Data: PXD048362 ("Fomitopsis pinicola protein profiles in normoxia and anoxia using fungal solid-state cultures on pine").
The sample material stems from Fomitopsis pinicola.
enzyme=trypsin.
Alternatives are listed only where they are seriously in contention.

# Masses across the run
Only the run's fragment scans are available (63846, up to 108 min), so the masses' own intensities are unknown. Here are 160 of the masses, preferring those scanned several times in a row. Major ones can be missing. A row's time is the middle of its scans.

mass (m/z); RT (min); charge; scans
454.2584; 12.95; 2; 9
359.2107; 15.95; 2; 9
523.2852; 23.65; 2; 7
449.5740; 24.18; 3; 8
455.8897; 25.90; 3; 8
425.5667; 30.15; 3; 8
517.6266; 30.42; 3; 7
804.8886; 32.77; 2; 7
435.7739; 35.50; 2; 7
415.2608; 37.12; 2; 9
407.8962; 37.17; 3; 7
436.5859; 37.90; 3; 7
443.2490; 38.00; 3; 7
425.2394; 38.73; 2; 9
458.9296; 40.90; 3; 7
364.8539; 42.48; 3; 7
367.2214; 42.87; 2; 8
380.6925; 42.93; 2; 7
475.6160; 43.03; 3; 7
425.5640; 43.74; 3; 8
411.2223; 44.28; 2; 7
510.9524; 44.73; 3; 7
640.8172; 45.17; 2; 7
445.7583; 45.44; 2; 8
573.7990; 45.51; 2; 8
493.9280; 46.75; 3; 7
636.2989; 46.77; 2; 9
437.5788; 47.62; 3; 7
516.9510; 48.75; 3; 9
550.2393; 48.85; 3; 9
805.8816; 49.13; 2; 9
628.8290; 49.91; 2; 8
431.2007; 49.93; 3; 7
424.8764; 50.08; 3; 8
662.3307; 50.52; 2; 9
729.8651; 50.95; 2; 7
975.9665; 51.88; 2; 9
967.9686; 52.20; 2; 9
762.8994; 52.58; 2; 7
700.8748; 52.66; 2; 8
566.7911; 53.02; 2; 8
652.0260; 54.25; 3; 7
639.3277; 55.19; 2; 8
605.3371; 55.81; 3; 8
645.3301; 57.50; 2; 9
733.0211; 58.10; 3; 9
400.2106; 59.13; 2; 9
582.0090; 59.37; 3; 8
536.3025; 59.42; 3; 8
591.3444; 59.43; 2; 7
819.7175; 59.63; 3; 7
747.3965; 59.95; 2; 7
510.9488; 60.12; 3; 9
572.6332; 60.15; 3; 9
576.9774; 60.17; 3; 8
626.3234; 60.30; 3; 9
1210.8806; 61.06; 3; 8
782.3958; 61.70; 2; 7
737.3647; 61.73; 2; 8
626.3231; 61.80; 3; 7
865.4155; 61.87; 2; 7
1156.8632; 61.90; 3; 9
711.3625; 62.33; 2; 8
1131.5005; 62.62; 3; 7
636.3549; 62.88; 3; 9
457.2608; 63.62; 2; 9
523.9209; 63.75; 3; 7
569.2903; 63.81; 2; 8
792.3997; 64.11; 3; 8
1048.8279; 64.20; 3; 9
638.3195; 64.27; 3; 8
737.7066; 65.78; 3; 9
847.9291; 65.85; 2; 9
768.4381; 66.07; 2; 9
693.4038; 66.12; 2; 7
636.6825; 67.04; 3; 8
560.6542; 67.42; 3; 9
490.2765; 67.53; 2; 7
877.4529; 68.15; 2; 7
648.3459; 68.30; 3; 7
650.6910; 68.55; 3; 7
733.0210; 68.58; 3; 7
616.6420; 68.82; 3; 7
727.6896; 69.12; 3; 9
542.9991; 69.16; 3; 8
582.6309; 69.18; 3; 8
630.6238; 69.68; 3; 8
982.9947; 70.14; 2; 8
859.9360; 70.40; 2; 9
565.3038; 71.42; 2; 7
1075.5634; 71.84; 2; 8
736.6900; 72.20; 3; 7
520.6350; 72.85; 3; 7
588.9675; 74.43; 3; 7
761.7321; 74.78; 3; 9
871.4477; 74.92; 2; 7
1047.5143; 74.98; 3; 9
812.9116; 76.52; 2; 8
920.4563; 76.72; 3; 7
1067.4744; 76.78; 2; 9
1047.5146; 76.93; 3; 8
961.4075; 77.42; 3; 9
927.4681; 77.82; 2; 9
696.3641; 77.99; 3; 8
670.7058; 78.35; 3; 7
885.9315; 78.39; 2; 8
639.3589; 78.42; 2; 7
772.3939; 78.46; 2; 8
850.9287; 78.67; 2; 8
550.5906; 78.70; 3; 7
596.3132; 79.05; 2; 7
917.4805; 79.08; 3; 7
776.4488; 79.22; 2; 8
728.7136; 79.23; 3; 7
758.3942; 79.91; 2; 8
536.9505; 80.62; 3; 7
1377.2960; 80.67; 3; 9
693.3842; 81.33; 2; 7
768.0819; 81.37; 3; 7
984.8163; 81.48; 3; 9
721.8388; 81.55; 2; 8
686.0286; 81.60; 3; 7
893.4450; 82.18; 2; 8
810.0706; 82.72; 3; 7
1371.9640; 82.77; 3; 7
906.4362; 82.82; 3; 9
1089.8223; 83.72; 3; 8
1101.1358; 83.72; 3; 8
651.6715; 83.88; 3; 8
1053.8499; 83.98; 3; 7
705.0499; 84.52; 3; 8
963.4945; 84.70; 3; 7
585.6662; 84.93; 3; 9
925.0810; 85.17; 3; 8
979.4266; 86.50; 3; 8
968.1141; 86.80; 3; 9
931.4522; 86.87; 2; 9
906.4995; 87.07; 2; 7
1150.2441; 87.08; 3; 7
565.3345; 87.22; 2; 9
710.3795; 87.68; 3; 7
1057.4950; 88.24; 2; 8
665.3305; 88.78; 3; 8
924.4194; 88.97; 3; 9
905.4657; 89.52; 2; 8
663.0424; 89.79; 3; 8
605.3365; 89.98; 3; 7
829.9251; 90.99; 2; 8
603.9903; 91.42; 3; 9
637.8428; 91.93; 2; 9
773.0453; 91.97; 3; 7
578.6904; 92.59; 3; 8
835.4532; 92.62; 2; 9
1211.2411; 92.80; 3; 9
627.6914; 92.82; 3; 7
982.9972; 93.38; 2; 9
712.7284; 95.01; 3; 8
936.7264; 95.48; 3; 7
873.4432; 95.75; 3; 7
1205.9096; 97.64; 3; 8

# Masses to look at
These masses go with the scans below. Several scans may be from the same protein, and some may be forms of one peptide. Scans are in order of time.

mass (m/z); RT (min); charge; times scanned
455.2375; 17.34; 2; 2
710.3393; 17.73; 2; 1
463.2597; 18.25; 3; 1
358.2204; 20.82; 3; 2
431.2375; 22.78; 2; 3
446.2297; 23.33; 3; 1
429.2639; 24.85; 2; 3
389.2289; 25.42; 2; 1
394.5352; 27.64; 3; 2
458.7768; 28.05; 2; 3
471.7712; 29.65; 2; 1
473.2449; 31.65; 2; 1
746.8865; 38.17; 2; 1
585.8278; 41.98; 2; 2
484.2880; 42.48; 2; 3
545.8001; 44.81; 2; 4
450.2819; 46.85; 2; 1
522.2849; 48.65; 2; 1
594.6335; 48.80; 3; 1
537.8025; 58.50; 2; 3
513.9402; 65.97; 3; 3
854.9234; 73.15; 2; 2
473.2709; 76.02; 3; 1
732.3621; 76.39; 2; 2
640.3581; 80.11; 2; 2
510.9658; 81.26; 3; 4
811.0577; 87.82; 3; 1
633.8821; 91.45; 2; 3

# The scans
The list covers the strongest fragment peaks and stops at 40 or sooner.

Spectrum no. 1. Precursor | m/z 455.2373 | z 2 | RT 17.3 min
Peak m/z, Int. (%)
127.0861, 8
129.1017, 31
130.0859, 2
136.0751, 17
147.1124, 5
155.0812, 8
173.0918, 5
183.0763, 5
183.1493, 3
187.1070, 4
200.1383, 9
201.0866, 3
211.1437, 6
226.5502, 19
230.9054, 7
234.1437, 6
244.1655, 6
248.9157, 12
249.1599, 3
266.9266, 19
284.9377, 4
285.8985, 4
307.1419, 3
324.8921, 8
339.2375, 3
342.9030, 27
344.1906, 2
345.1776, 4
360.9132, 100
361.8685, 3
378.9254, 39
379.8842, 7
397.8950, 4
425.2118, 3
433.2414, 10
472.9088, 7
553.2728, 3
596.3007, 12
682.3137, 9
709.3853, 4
Proposed peptide: EALYAQSK (almost certain)
From: NAD-binding protein (FOMPIDRAFT_87327, S8DU23, Fomitopsis schrenkii)
Matched peaks: y1 = 147.11; y2 = 234.14; y4 = 433.24; y5 = 596.30; y6 = 709.39; b2 = 201.09; y1-H2O = 129.10; y1-NH3 = 130.09; y3-H2O = 344.19; y3-NH3 = 345.18; b2-H2O = 183.08; a2 = 173.09; Imm-Y = 136.08

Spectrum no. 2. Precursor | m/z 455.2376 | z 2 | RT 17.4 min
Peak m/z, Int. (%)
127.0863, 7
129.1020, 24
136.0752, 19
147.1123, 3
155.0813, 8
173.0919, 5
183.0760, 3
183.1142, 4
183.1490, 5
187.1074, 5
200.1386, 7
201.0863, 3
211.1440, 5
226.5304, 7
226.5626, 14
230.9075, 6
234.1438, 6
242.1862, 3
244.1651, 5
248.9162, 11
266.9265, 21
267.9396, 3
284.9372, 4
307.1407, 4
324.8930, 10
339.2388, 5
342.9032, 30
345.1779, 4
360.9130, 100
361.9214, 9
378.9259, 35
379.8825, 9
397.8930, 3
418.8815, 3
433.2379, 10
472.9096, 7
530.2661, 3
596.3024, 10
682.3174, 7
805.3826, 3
The same precursor as scan 1 and at about the same time. Shared peaks include that scan's b2, y1, y2, y4 and y5.
Proposed peptide: EALYAQSK (almost certain)
From: NAD-binding protein (FOMPIDRAFT_87327, S8DU23, Fomitopsis schrenkii)
Matched peaks: y1 = 147.11; y2 = 234.14; y4 = 433.24; y5 = 596.30; b2 = 201.09; y1-H2O = 129.10; y3-NH3 = 345.18; b2-H2O = 183.08; a2 = 173.09; Imm-Y = 136.08

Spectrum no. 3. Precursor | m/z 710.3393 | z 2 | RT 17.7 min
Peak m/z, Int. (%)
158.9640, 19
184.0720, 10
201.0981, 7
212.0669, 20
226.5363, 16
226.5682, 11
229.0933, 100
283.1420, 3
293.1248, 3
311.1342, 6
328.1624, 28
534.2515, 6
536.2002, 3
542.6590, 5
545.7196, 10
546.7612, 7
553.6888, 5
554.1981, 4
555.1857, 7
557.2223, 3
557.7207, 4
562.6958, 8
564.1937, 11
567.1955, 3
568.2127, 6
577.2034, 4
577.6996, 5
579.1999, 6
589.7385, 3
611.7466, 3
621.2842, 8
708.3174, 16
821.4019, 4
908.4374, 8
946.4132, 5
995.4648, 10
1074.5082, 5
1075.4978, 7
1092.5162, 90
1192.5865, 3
Proposed peptide: NNVPSSISSGSNEK (almost certain)
From: GH16 domain-containing protein (FOMPIDRAFT_159947, S8ECG5, Fomitopsis schrenkii)
Matched peaks: y5 = 534.25; y6 = 621.28; y7 = 708.32; y8 = 821.40; y9 = 908.44; y10 = 995.46; y11 = 1092.52; y11 2+ = 546.76; b2 = 229.09; b3 = 328.16; y11-H2O = 1074.51; y11-NH3 = 1075.50; b2-NH3 = 212.07; b3-NH3 = 311.13; a2 = 201.10

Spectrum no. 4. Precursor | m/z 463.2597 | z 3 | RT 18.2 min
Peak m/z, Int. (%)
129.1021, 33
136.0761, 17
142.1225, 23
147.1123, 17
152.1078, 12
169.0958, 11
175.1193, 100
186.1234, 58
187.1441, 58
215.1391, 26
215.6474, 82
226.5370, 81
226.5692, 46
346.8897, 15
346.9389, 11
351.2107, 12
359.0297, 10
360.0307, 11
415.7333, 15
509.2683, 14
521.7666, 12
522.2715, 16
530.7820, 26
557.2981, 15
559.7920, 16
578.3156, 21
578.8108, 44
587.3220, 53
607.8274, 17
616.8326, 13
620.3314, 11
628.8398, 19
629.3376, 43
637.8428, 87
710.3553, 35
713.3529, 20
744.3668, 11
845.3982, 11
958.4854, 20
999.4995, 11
Proposed peptide: LTITEERDVRR (almost certain)
From: 40S ribosomal protein S4 (FOMPIDRAFT_1022605, S8EEK6, Fomitopsis schrenkii)
Matched peaks: y1 = 175.12; y3 2+ = 215.65; y5 2+ = 351.21; y6 2+ = 415.73; y8 2+ = 530.78; y9 2+ = 587.32; y10 2+ = 637.84; b2 = 215.14; b8 = 958.49; y8-H2O 2+ = 521.77; y8-NH3 2+ = 522.27; y9-H2O 2+ = 578.32; y9-NH3 2+ = 578.81; y10-H2O 2+ = 628.84; y10-NH3 2+ = 629.34; a2 = 187.14

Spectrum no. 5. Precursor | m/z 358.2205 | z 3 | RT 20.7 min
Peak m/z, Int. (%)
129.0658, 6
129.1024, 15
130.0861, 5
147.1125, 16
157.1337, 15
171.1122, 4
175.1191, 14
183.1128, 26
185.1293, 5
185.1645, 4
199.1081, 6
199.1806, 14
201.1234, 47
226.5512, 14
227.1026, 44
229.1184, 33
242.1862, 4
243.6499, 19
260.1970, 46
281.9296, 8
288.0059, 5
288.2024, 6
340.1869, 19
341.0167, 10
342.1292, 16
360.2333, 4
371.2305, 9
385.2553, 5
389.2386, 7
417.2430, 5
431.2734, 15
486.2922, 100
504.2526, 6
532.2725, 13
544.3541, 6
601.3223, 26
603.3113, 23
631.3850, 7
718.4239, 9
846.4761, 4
Proposed peptide: IIGASSIAGKR (highly likely)
From: NAD-binding protein (FOMPIDRAFT_134876, S8EQW0, Fomitopsis schrenkii)
Matched peaks: y1 = 175.12; y3 = 360.23; y4 = 431.27; y5 = 544.35; y6 = 631.39; y7 = 718.42; y9 = 846.48; a2 = 199.18

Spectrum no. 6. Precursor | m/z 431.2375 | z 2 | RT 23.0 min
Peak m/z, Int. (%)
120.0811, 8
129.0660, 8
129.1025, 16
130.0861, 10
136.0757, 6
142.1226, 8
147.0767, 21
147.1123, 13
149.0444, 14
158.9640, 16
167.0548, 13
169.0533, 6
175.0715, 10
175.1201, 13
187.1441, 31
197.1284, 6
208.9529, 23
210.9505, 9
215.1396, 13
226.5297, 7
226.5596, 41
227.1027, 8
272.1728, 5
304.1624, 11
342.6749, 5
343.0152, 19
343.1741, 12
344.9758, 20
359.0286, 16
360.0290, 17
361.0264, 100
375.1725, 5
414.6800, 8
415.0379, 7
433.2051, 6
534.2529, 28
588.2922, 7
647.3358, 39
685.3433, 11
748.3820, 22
Proposed peptide: LTITEER (almost certain)
From: 40S ribosomal protein S4 (FOMPIDRAFT_1022605, S8EEK6, Fomitopsis schrenkii)
Matched peaks: y1 = 175.12; y2 = 304.16; y3 = 433.21; y4 = 534.25; y5 = 647.34; y6 = 748.38; b2 = 215.14; b2-H2O = 197.13; a2 = 187.14

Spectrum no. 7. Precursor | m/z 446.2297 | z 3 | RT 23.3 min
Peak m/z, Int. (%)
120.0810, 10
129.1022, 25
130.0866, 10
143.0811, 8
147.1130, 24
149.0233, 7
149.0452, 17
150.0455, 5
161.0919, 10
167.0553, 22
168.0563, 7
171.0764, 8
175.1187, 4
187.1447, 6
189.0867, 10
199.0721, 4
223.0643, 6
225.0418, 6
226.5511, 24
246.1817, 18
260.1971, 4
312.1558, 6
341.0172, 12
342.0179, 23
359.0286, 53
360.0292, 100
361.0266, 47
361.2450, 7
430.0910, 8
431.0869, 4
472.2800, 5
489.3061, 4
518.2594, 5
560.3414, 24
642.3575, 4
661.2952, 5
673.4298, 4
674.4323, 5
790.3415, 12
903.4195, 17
Proposed peptide: STIEERYPDVK (highly likely)
From: NAD-binding protein (FOMPIDRAFT_95628, S8FH93, Fomitopsis schrenkii)
Matched peaks: y1 = 147.11; y2 = 246.18; y8 2+ = 518.26; b2 = 189.09; y1-H2O = 129.10; y1-NH3 = 130.09; b2-H2O = 171.08; a2 = 161.09

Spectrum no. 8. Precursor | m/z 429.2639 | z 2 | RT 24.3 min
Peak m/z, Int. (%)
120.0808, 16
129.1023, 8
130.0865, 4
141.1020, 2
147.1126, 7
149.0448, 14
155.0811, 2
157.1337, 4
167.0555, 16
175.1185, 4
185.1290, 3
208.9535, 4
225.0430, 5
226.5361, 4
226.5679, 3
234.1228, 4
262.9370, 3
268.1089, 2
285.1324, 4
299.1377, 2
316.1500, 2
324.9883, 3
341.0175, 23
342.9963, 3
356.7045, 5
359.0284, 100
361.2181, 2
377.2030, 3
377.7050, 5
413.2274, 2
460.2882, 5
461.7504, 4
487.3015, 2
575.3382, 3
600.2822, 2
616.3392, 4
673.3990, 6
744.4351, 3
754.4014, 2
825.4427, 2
Proposed peptide: LANVVVSR (highly likely)
From: NAD-binding protein (FOMPIDRAFT_87327, S8DU23, Fomitopsis schrenkii)
Matched peaks: y1 = 175.12; y3 = 361.22; y4 = 460.29; y6 = 673.40; y7 = 744.44; b2 = 185.13; a2 = 157.13

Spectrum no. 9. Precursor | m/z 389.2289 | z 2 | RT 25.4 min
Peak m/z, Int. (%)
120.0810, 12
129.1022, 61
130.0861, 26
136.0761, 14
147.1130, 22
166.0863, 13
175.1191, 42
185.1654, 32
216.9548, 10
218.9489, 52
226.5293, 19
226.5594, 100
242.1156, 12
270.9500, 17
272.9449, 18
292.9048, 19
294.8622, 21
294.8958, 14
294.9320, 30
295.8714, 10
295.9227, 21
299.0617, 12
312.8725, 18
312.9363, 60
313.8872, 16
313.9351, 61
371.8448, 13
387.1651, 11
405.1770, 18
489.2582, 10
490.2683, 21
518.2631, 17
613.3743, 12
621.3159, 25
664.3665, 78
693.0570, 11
Proposed peptide: unidentified

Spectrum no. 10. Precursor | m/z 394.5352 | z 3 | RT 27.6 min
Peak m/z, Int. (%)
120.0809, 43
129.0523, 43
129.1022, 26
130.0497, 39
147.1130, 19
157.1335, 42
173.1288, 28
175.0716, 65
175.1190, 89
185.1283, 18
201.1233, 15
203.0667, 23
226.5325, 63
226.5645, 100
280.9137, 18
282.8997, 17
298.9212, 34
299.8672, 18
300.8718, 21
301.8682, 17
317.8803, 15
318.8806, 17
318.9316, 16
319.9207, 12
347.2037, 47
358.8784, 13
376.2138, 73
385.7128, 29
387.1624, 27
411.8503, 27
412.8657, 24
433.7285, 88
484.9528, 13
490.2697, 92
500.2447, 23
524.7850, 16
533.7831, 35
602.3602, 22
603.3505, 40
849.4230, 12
Proposed peptide: DSLDRTFATR (almost certain)
From: 40S ribosomal protein S4 (FOMPIDRAFT_1022605, S8EEK6, Fomitopsis schrenkii)
Matched peaks: y1 = 175.12; y3 = 347.20; y6 2+ = 376.21; y7 2+ = 433.73; y8 2+ = 490.27; y9 2+ = 533.78; b2 = 203.07; y7-NH3 = 849.42; y9-H2O 2+ = 524.79; a2 = 175.07; internal-SL-CO = 173.13; internal-SL = 201.12; Imm-F = 120.08

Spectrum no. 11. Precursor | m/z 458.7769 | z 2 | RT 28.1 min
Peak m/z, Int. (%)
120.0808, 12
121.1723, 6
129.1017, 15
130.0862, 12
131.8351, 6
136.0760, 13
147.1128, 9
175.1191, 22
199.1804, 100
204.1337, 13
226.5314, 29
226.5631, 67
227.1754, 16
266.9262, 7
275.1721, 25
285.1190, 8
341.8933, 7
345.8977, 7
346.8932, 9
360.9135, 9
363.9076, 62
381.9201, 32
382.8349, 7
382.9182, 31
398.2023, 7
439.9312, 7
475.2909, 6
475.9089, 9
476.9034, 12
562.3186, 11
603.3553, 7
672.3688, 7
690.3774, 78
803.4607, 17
Compared with scan 5, the neutral mass is about 156.10 Da lighter. Shifted by that mass: scan 5's y3 to 204.13 (y2 here), y4 to 275.17 (y3 here), y6 to 475.29 (y5 here), y7 to 562.32 (y6 here), y9 to 690.38 (y8 here).
Proposed peptide: IIGASSIAGK (almost certain)
From: NAD-binding protein (FOMPIDRAFT_134876, S8EQW0, Fomitopsis schrenkii)
Matched peaks: y1 = 147.11; y2 = 204.13; y3 = 275.17; y5 = 475.29; y6 = 562.32; y8 = 690.38; y9 = 803.46; b2 = 227.18; y1-H2O = 129.10; y1-NH3 = 130.09; y8-H2O = 672.37; a2 = 199.18

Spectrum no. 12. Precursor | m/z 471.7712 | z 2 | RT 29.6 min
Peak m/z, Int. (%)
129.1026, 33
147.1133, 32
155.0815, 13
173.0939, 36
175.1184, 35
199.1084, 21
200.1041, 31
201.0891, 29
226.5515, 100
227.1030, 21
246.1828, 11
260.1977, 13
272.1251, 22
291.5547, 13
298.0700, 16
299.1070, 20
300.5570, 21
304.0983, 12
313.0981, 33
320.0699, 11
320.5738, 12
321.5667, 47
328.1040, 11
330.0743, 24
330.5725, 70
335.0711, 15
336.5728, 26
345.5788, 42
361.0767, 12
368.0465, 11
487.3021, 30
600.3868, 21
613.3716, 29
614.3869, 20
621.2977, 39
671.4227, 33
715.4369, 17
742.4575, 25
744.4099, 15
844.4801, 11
Proposed peptide: AEAAIAQLR (almost certain)
From: NAD-binding protein (FOMPIDRAFT_87327, S8DU23, Fomitopsis schrenkii)
Matched peaks: y1 = 175.12; y4 = 487.30; y5 = 600.39; y6 = 671.42; y7 = 742.46; b2 = 201.09; b3 = 272.13; a2 = 173.09

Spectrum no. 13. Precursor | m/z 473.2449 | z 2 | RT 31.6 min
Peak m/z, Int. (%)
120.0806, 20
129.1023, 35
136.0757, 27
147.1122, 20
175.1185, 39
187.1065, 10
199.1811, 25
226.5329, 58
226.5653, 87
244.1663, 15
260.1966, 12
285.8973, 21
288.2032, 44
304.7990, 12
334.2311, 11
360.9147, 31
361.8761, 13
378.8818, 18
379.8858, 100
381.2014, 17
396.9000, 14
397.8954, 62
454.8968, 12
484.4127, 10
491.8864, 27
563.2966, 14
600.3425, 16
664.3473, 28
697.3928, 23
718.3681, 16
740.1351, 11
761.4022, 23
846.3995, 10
Proposed peptide: (ac)-AAPTQM(ox)LR (almost certain)
From: NAD-binding protein (FOMPIDRAFT_134876, S8EQW0, Fomitopsis schrenkii)
Matched peaks: y1 = 175.12; y2 = 288.20; y4 = 563.30; y5 = 664.35; y6 = 761.40; y6 2+ = 381.20; y5-CH4SO = 600.34

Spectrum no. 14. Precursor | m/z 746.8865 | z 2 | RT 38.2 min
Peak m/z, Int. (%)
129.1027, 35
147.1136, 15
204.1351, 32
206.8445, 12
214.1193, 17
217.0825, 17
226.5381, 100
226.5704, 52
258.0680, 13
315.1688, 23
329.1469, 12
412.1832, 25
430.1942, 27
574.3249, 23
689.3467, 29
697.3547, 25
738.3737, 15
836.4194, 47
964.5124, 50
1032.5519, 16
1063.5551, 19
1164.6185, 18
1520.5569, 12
Proposed peptide: VNDTVKFDLEQGK (almost certain)
From: 40S ribosomal protein S4 (FOMPIDRAFT_1022605, S8EEK6, Fomitopsis schrenkii)
Matched peaks: y1 = 147.11; y2 = 204.14; y5 = 574.32; y6 = 689.35; y7 = 836.42; y8 = 964.51; y10 = 1164.62; y12 2+ = 697.35; b2 = 214.12; b3 = 329.15; b4 = 430.19; y1-H2O = 129.10; y3-NH3 = 315.17; b4-H2O = 412.18; precursor-NH3 2+ = 738.37; internal-DT = 217.08

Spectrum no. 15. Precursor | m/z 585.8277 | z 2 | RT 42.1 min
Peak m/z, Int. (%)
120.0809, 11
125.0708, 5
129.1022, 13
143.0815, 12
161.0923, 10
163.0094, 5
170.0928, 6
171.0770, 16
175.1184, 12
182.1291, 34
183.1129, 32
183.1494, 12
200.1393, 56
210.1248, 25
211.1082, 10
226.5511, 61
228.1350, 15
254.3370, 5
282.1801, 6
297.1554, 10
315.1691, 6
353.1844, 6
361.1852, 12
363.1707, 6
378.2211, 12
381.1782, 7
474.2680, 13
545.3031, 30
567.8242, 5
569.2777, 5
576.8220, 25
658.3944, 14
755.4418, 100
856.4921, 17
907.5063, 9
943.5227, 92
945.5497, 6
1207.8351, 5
Proposed peptide: QVSTPIALGER (almost certain)
From: Mandelate racemase/muconate lactonizing enzyme C-terminal domain-containing protein (FOMPIDRAFT_156081, S8EAV9, Fomitopsis schrenkii)
Matched peaks: y1 = 175.12; y3 = 361.19; y4 = 474.27; y5 = 545.30; y6 = 658.39; y7 = 755.44; y7 2+ = 378.22; y8 = 856.49; y9 = 943.52; b2 = 228.14; b3 = 315.17; b2-H2O = 210.12; b2-NH3 = 211.11; b3-H2O = 297.16; a2 = 200.14; precursor-H2O 2+ = 576.82; internal-PIA = 282.18

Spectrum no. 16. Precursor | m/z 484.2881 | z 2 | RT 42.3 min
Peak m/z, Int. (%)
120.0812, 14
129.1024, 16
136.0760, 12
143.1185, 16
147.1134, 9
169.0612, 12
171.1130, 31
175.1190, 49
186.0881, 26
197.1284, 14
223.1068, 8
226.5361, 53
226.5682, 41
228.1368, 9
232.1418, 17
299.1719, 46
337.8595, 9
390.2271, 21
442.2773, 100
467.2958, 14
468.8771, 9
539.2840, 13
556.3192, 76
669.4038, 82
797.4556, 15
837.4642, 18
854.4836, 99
Proposed peptide: IGQLNPLGR (almost certain)
From: NAD-binding protein (FOMPIDRAFT_95628, S8FH93, Fomitopsis schrenkii)
Matched peaks: y1 = 175.12; y2 = 232.14; y4 = 442.28; y5 = 556.32; y6 = 669.40; y7 = 797.46; y8 = 854.48; b2 = 171.11; b3 = 299.17; y8-NH3 = 837.46; a2 = 143.12; internal-GQ = 186.09

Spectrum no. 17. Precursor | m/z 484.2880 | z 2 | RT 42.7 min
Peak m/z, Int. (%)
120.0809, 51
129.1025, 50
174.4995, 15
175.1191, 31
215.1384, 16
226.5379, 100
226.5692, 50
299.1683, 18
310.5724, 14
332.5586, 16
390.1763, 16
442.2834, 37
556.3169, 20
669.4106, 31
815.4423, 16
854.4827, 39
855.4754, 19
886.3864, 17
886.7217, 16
Same precursor as scan 16 and at about the same time. Recurring here: that scan's b3, y1, y4, y5, y6 and y8.
Proposed peptide: IGQLNPLGR (almost certain)
From: NAD-binding protein (FOMPIDRAFT_95628, S8FH93, Fomitopsis schrenkii)
Matched peaks: y1 = 175.12; y4 = 442.28; y5 = 556.32; y6 = 669.41; y8 = 854.48; b3 = 299.17

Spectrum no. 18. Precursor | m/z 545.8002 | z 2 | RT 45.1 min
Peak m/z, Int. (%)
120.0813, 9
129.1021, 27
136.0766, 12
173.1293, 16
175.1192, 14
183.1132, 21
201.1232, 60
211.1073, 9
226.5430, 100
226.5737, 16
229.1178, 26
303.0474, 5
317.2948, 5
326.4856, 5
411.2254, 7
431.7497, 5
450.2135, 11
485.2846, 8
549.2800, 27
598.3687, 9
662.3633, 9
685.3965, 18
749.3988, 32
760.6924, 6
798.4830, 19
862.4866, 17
Proposed peptide: EVLSIVM(ox)QR (almost certain)
From: 40S ribosomal protein S4 (FOMPIDRAFT_1022605, S8EEK6, Fomitopsis schrenkii)
Matched peaks: y1 = 175.12; y3 = 450.21; y4 = 549.28; y5 = 662.36; y6 = 749.40; y7 = 862.49; y7 2+ = 431.75; b2 = 229.12; y4-CH4SO = 485.28; y5-CH4SO = 598.37; y6-CH4SO = 685.40; y7-CH4SO = 798.48; b2-H2O = 211.11; b4-H2O = 411.23; a2 = 201.12

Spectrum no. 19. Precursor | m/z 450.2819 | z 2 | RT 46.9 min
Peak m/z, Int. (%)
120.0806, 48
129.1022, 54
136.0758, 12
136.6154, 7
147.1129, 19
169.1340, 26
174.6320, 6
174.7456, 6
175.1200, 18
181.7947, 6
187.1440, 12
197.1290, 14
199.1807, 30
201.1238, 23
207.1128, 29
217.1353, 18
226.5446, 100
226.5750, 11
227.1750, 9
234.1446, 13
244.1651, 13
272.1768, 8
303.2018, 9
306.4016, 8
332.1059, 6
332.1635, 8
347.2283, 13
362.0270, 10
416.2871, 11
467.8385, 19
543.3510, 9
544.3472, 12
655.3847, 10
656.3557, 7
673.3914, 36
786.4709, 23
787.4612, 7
Proposed peptide: LLEQLGVK (highly likely); alternatively LIEQLGVK (less likely)
The I/L forms fit the peaks equally well.
From: NAD-binding protein (FOMPIDRAFT_156769, S8FB58, Fomitopsis schrenkii)
Matched peaks (best match): y1 = 147.11; y3 = 303.20; y4 = 416.29; y5 = 544.35; y6 = 673.39; y7 = 786.47; b2 = 227.18; y1-H2O = 129.10; y6-H2O = 655.38; y6-NH3 = 656.36; a2 = 199.18

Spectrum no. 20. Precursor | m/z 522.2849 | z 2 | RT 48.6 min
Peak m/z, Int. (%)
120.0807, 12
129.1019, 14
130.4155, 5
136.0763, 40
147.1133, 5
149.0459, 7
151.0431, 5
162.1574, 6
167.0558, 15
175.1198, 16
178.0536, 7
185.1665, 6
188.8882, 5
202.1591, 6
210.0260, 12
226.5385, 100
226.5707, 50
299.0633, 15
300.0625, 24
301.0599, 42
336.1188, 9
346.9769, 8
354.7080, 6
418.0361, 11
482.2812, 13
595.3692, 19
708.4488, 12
Proposed peptide: DGYLLGLHR (almost certain)
From: Triacylglycerol lipase (DAEQUDRAFT_690553, A0A165QNR6, Daedalea quercina)
Matched peaks: y1 = 175.12; y4 = 482.28; y5 = 595.37; y6 = 708.45; b3 = 336.12; Imm-Y = 136.08

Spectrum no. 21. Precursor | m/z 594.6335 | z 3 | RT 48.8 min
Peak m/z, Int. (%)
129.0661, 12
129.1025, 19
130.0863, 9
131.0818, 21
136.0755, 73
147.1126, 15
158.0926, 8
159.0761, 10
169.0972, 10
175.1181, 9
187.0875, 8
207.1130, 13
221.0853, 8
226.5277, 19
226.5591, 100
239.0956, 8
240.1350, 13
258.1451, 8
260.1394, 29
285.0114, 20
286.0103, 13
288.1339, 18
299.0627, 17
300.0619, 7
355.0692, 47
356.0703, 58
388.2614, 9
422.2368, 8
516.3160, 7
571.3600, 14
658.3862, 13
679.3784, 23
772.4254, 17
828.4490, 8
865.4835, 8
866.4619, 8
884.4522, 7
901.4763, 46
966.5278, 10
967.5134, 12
Proposed peptide: SAVNNMAQTSVYQLQK (almost certain)
From: NAD-binding protein (FOMPIDRAFT_95628, S8FH93, Fomitopsis schrenkii)
Matched peaks: y1 = 147.11; y3 = 388.26; y4 = 516.32; y5 = 679.38; y7 = 865.48; y8 = 966.53; b2 = 159.08; b3 = 258.15; y1-H2O = 129.10; y1-NH3 = 130.09; b3-H2O = 240.14; a2 = 131.08; Imm-Y = 136.08

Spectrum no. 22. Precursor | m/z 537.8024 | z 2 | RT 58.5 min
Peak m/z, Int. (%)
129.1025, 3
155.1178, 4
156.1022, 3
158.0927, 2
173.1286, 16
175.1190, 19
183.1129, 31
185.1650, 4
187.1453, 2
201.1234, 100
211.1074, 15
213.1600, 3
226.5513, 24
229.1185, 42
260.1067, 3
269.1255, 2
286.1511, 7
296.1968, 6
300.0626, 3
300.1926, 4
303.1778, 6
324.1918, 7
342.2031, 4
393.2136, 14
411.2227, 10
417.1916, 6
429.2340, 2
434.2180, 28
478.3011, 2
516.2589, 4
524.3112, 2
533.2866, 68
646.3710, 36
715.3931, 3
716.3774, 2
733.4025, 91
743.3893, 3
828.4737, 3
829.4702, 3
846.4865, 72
Relative to scan 18, this peptide measures about 16.00 Da lighter. Shared peaks include that scan's b2 and y1. Moved by the same mass: scan 18's y3 to 434.22, y4 to 533.29, y5 to 646.37, y6 to 733.40, y7 to 846.49.
Proposed peptide: EVLSIVMQR (almost certain)
From: 40S ribosomal protein S4 (FOMPIDRAFT_1022605, S8EEK6, Fomitopsis schrenkii)
Matched peaks: y1 = 175.12; y2 = 303.18; y3 = 434.22; y4 = 533.29; y5 = 646.37; y6 = 733.40; y7 = 846.49; b2 = 229.12; b3 = 342.20; b4 = 429.23; y1-NH3 = 158.09; y2-NH3 = 286.15; y3-NH3 = 417.19; y4-NH3 = 516.26; y6-H2O = 715.39; y6-NH3 = 716.38; y7-H2O = 828.47; b2-H2O = 211.11; b3-H2O = 324.19; b4-H2O = 411.22; b5-H2O = 524.31; a2 = 201.12; internal-VL-CO = 185.17; internal-VL = 213.16; internal-MQ = 260.11; internal-VLS = 300.19; y7-H2O isotope = 829.47

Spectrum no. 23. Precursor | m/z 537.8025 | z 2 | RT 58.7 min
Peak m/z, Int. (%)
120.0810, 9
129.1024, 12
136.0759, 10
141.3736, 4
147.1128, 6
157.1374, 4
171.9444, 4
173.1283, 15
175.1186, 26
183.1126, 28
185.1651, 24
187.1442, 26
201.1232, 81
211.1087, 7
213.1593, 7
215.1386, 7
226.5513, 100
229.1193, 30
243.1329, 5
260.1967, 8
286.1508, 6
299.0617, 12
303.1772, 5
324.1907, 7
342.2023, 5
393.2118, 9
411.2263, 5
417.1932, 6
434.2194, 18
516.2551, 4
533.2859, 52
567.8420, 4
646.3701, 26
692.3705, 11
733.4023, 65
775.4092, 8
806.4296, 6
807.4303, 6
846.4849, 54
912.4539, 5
Same precursor as scan 22 and at about the same time. The peaks in common include scan 22's b3, y1, y2, y3, y4, y5, y6 and y7.
Proposed peptide: EVLSIVMQR (almost certain)
From: 40S ribosomal protein S4 (FOMPIDRAFT_1022605, S8EEK6, Fomitopsis schrenkii)
Matched peaks: y1 = 175.12; y2 = 303.18; y3 = 434.22; y4 = 533.29; y5 = 646.37; y6 = 733.40; y7 = 846.48; b2 = 229.12; b3 = 342.20; y2-NH3 = 286.15; y3-NH3 = 417.19; y4-NH3 = 516.26; b2-H2O = 211.11; b3-H2O = 324.19; b4-H2O = 411.23; a2 = 201.12; internal-VL-CO = 185.17; internal-VL = 213.16

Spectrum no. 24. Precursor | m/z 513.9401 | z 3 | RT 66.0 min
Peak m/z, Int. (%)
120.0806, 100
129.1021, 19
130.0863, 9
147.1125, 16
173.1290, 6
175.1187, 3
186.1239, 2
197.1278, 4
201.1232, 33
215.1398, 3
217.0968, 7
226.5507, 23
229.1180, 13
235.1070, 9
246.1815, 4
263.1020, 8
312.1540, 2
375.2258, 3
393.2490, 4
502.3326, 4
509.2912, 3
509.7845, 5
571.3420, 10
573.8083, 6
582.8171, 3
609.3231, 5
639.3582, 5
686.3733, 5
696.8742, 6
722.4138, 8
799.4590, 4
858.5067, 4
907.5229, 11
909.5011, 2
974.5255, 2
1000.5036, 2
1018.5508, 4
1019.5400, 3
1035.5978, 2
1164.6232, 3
Proposed peptide: FDLEQGKITDFVK (almost certain)
From: 40S ribosomal protein S4 (FOMPIDRAFT_1022605, S8EEK6, Fomitopsis schrenkii)
Matched peaks: y1 = 147.11; y2 = 246.18; y3 = 393.25; y3 2+ = 197.13; y5 = 609.32; y6 = 722.41; y8 = 907.52; y10 = 1164.62; y10 2+ = 582.82; y11 2+ = 639.36; y12 2+ = 696.87; b2 = 263.10; y1-H2O = 129.10; y1-NH3 = 130.09; y9-NH3 = 1018.55; y9-H2O 2+ = 509.29; y9-NH3 2+ = 509.78; y10-H2O 2+ = 573.81; a2 = 235.11; internal-GK = 186.12; internal-DL-CO = 201.12; internal-IT = 215.14; internal-DL = 229.12; Imm-F = 120.08

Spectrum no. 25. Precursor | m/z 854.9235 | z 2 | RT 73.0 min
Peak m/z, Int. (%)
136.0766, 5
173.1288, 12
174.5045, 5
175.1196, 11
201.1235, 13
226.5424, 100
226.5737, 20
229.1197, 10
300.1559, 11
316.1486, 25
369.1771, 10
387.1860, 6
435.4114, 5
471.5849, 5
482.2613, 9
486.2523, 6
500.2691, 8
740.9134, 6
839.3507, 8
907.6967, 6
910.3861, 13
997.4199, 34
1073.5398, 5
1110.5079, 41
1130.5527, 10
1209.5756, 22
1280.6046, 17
Proposed peptide: SIDLAVISADEEGYAR (almost certain)
From: NAD-binding protein (FOMPIDRAFT_156769, S8FB58, Fomitopsis schrenkii)
Matched peaks: y1 = 175.12; y7 = 839.35; y8 = 910.39; y9 = 997.42; y10 = 1110.51; y11 = 1209.58; y12 = 1280.60; b2 = 201.12; b3 = 316.15; b5 = 500.27; b5-H2O = 482.26; a2 = 173.13; internal-ID = 229.12; internal-DLA = 300.16; internal-ISAD = 387.19; Imm-Y = 136.08

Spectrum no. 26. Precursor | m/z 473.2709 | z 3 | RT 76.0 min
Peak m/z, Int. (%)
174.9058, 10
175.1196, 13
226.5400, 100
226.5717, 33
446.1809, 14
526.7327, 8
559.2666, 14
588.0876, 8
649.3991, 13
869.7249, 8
Proposed peptide: REC(cam)LPLTIFLR (highly likely)
From: 40S ribosomal protein S4 (FOMPIDRAFT_1022605, S8EEK6, Fomitopsis schrenkii)
Matched peaks: y1 = 175.12; y5 = 649.40; b3 = 446.18; b4 = 559.27

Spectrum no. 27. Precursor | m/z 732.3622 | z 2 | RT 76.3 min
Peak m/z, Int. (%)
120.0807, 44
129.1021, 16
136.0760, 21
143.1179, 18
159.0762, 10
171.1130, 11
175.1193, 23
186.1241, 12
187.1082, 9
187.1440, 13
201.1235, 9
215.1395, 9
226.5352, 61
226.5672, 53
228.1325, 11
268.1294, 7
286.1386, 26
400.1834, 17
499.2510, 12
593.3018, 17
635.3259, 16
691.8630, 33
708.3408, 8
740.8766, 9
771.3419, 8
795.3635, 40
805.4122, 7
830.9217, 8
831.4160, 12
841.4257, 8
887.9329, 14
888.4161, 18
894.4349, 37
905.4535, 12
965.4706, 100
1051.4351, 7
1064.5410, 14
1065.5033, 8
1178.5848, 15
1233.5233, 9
Proposed peptide: DGLNVAVSDLSSMR (almost certain)
From: NAD-binding protein (FOMPIDRAFT_134876, S8EQW0, Fomitopsis schrenkii)
Matched peaks: y1 = 175.12; y5 = 593.30; y6 = 708.34; y7 = 795.36; y8 = 894.43; y9 = 965.47; y10 = 1064.54; y11 = 1178.58; b3 = 286.14; b4 = 400.18; b5 = 499.25; b3-H2O = 268.13; internal-GL-CO = 143.12; internal-GL = 171.11; internal-VS = 187.11; internal-LS = 201.12; internal-LN = 228.13

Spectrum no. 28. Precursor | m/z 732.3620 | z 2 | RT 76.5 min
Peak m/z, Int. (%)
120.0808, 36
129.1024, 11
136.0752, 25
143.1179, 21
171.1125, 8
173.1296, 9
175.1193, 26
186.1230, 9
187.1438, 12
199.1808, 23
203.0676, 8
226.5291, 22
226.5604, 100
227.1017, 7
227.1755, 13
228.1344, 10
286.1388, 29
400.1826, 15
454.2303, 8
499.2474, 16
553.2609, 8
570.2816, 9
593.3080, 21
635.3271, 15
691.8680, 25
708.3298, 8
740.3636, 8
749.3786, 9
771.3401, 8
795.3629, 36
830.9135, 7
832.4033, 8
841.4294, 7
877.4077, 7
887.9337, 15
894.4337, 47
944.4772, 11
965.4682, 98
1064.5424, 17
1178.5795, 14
Same precursor as scan 27 and at about the same time. Shared peaks include that scan's y1, y5, y6, y7, y8, y9, y10 and y11.
Proposed peptide: DGLNVAVSDLSSMR (almost certain)
From: NAD-binding protein (FOMPIDRAFT_134876, S8EQW0, Fomitopsis schrenkii)
Matched peaks: y1 = 175.12; y5 = 593.31; y6 = 708.33; y7 = 795.36; y8 = 894.43; y9 = 965.47; y10 = 1064.54; y11 = 1178.58; b3 = 286.14; b4 = 400.18; b5 = 499.25; b6 = 570.28; y8-NH3 = 877.41; b6-NH3 = 553.26; internal-GL-CO = 143.12; internal-GL = 171.11; internal-SD = 203.07; internal-LN = 228.13

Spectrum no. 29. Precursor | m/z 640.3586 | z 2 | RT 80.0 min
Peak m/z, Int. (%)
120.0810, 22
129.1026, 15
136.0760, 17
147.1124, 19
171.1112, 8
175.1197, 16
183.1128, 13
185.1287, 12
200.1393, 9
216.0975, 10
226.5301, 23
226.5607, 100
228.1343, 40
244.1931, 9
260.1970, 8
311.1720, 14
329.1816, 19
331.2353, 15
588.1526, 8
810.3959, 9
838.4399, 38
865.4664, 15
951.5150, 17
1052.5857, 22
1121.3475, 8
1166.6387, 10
Proposed peptide: INTLSC(cam)FLALK (almost certain)
From: NAD-binding protein (FOMPIDRAFT_95628, S8FH93, Fomitopsis schrenkii)
Matched peaks: y1 = 147.11; y2 = 260.20; y3 = 331.24; y7 = 838.44; y8 = 951.52; y9 = 1052.59; y10 = 1166.64; b2 = 228.13; b3 = 329.18; y1-H2O = 129.10; b3-H2O = 311.17; a2 = 200.14; internal-LA = 185.13; internal-NT = 216.10; Imm-F = 120.08

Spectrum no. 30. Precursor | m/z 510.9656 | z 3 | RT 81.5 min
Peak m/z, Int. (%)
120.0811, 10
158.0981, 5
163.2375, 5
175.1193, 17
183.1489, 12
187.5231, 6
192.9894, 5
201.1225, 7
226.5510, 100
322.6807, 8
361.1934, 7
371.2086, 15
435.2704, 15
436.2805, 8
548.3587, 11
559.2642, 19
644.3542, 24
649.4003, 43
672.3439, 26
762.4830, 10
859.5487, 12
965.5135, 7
Against scan 26, this peptide measures about 113.08 Da heavier. Shared peaks include that scan's y1 and y5. Moved by the same mass: that scan's b3 to 559.26 (b4 here), b4 to 672.34 (b5 here).
Proposed peptide: LREC(cam)LPLTIFLR (almost certain)
From: 40S ribosomal protein S4 (FOMPIDRAFT_1022605, S8EEK6, Fomitopsis schrenkii)
Matched peaks: y1 = 175.12; y3 = 435.27; y4 = 548.36; y5 = 649.40; y6 = 762.48; y7 = 859.55; b4 = 559.26; b5 = 672.34; b8-H2O = 965.51; a5 = 644.35; Imm-F = 120.08

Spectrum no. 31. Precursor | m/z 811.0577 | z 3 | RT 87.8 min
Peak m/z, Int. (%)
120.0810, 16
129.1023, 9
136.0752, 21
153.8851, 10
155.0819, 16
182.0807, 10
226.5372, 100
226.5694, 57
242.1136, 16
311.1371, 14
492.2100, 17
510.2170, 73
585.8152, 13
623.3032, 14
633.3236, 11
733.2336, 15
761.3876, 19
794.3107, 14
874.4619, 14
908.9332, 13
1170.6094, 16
Proposed peptide: MNGTDAIGWIDSPAQLQETVER (about even)
From: Mandelate racemase/muconate lactonizing enzyme C-terminal domain-containing protein (FOMPIDRAFT_156081, S8EAV9, Fomitopsis schrenkii), if the peptide is right
Matched peaks: y5 = 633.32; y6 = 761.39; y7 = 874.46; y10 = 1170.61; y10 2+ = 585.82

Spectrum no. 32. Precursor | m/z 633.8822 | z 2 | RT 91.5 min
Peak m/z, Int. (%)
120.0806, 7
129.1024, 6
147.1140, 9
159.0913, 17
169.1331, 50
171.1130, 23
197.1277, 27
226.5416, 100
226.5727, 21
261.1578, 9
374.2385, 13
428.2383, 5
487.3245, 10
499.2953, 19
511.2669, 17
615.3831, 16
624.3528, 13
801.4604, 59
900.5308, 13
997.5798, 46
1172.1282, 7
Proposed peptide: LGVPVWQLLGGK (almost certain)
From: Mandelate racemase/muconate lactonizing enzyme C-terminal domain-containing protein (FOMPIDRAFT_156081, S8EAV9, Fomitopsis schrenkii)
Matched peaks: y1 = 147.11; y3 = 261.16; y4 = 374.24; y5 = 487.32; y6 = 615.38; y7 = 801.46; y8 = 900.53; y9 = 997.58; y9 2+ = 499.30; b2 = 171.11; y1-H2O = 129.10; internal-VP-CO = 169.13; internal-VP = 197.13; internal-PVWQ = 511.27; internal-PVWQL = 624.35; Imm-W = 159.09

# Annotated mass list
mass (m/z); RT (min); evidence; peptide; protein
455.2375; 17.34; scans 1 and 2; EALYAQSK; NAD-binding protein (S8DU23)
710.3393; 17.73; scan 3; NNVPSSISSGSNEK; GH16 domain-containing protein (S8ECG5)
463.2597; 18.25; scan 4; LTITEERDVRR; 40S ribosomal protein S4 (S8EEK6)
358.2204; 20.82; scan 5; IIGASSIAGKR; NAD-binding protein (S8EQW0)
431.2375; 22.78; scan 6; LTITEER; 40S ribosomal protein S4 (S8EEK6)
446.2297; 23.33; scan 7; STIEERYPDVK; NAD-binding protein (S8FH93)
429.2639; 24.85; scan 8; LANVVVSR; NAD-binding protein (S8DU23)
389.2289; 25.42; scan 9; unlabelled; -
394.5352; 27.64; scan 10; DSLDRTFATR; 40S ribosomal protein S4 (S8EEK6)
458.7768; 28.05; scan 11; IIGASSIAGK; NAD-binding protein (S8EQW0)
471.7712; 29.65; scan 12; AEAAIAQLR; NAD-binding protein (S8DU23)
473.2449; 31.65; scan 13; (ac)-AAPTQM(ox)LR; NAD-binding protein (S8EQW0)
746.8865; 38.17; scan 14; VNDTVKFDLEQGK; 40S ribosomal protein S4 (S8EEK6)
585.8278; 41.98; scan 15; QVSTPIALGER; Mandelate racemase/muconate lactonizing enzyme C-terminal domain-containing protein (S8EAV9)
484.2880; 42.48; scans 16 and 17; IGQLNPLGR; NAD-binding protein (S8FH93)
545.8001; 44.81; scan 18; EVLSIVM(ox)QR; 40S ribosomal protein S4 (S8EEK6)
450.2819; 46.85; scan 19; LLEQLGVK; NAD-binding protein (S8FB58)
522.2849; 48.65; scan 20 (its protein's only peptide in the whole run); DGYLLGLHR; Triacylglycerol lipase (A0A165QNR6) (rests on one peptide)
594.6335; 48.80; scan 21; SAVNNMAQTSVYQLQK; NAD-binding protein (S8FH93)
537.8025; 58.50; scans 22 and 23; EVLSIVMQR; 40S ribosomal protein S4 (S8EEK6)
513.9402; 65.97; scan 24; FDLEQGKITDFVK; 40S ribosomal protein S4 (S8EEK6)
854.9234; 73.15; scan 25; SIDLAVISADEEGYAR; NAD-binding protein (S8FB58)
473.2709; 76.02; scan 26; REC(cam)LPLTIFLR; 40S ribosomal protein S4 (S8EEK6)
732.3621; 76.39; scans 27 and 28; DGLNVAVSDLSSMR; NAD-binding protein (S8EQW0)
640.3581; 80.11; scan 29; INTLSC(cam)FLALK; NAD-binding protein (S8FH93)
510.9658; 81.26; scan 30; LREC(cam)LPLTIFLR; 40S ribosomal protein S4 (S8EEK6)
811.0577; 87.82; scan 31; MNGTDAIGWIDSPAQLQETVER (uncertain); Mandelate racemase/muconate lactonizing enzyme C-terminal domain-containing protein (S8EAV9), if the peptide is right
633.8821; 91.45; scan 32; LGVPVWQLLGGK; Mandelate racemase/muconate lactonizing enzyme C-terminal domain-containing protein (S8EAV9)

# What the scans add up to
- Scans 1, 2, 8 and 12: 3 peptides of NAD-binding protein (FOMPIDRAFT_87327, S8DU23, Fomitopsis schrenkii). These scans cover residues 54-62 and 189-204 of its 312 residues.
- Scans 4, 6, 10, 14, 18, 22, 23, 24, 26 and 30: 8 peptides of 40S ribosomal protein S4 (FOMPIDRAFT_1022605, S8EEK6, Fomitopsis schrenkii). These scans cover residues 20-31, 42-50, 138-156, 194-203 and 228-238 of its 245 residues.
- Scans 5, 11, 13, 27 and 28: 4 peptides of NAD-binding protein (FOMPIDRAFT_134876, S8EQW0, Fomitopsis schrenkii). These scans cover residues 2-9, 34-47 and 151-161 of its 276 residues.
- Scans 7, 16, 17, 21 and 29: 4 peptides of NAD-binding protein (FOMPIDRAFT_95628, S8FH93, Fomitopsis schrenkii). These scans cover residues 90-100, 157-167, 212-227 and 261-269 of its 314 residues.
- Scans 15 and 32: 2 peptides of Mandelate racemase/muconate lactonizing enzyme C-terminal domain-containing protein (FOMPIDRAFT_156081, S8EAV9, Fomitopsis schrenkii). These scans cover residues 100-111 and 225-235 of its 384 residues. Scan 31 may belong here too.
- Scans 19 and 25: 2 peptides of NAD-binding protein (FOMPIDRAFT_156769, S8FB58, Fomitopsis schrenkii). These scans cover residues 47-54 and 150-165 of its 370 residues.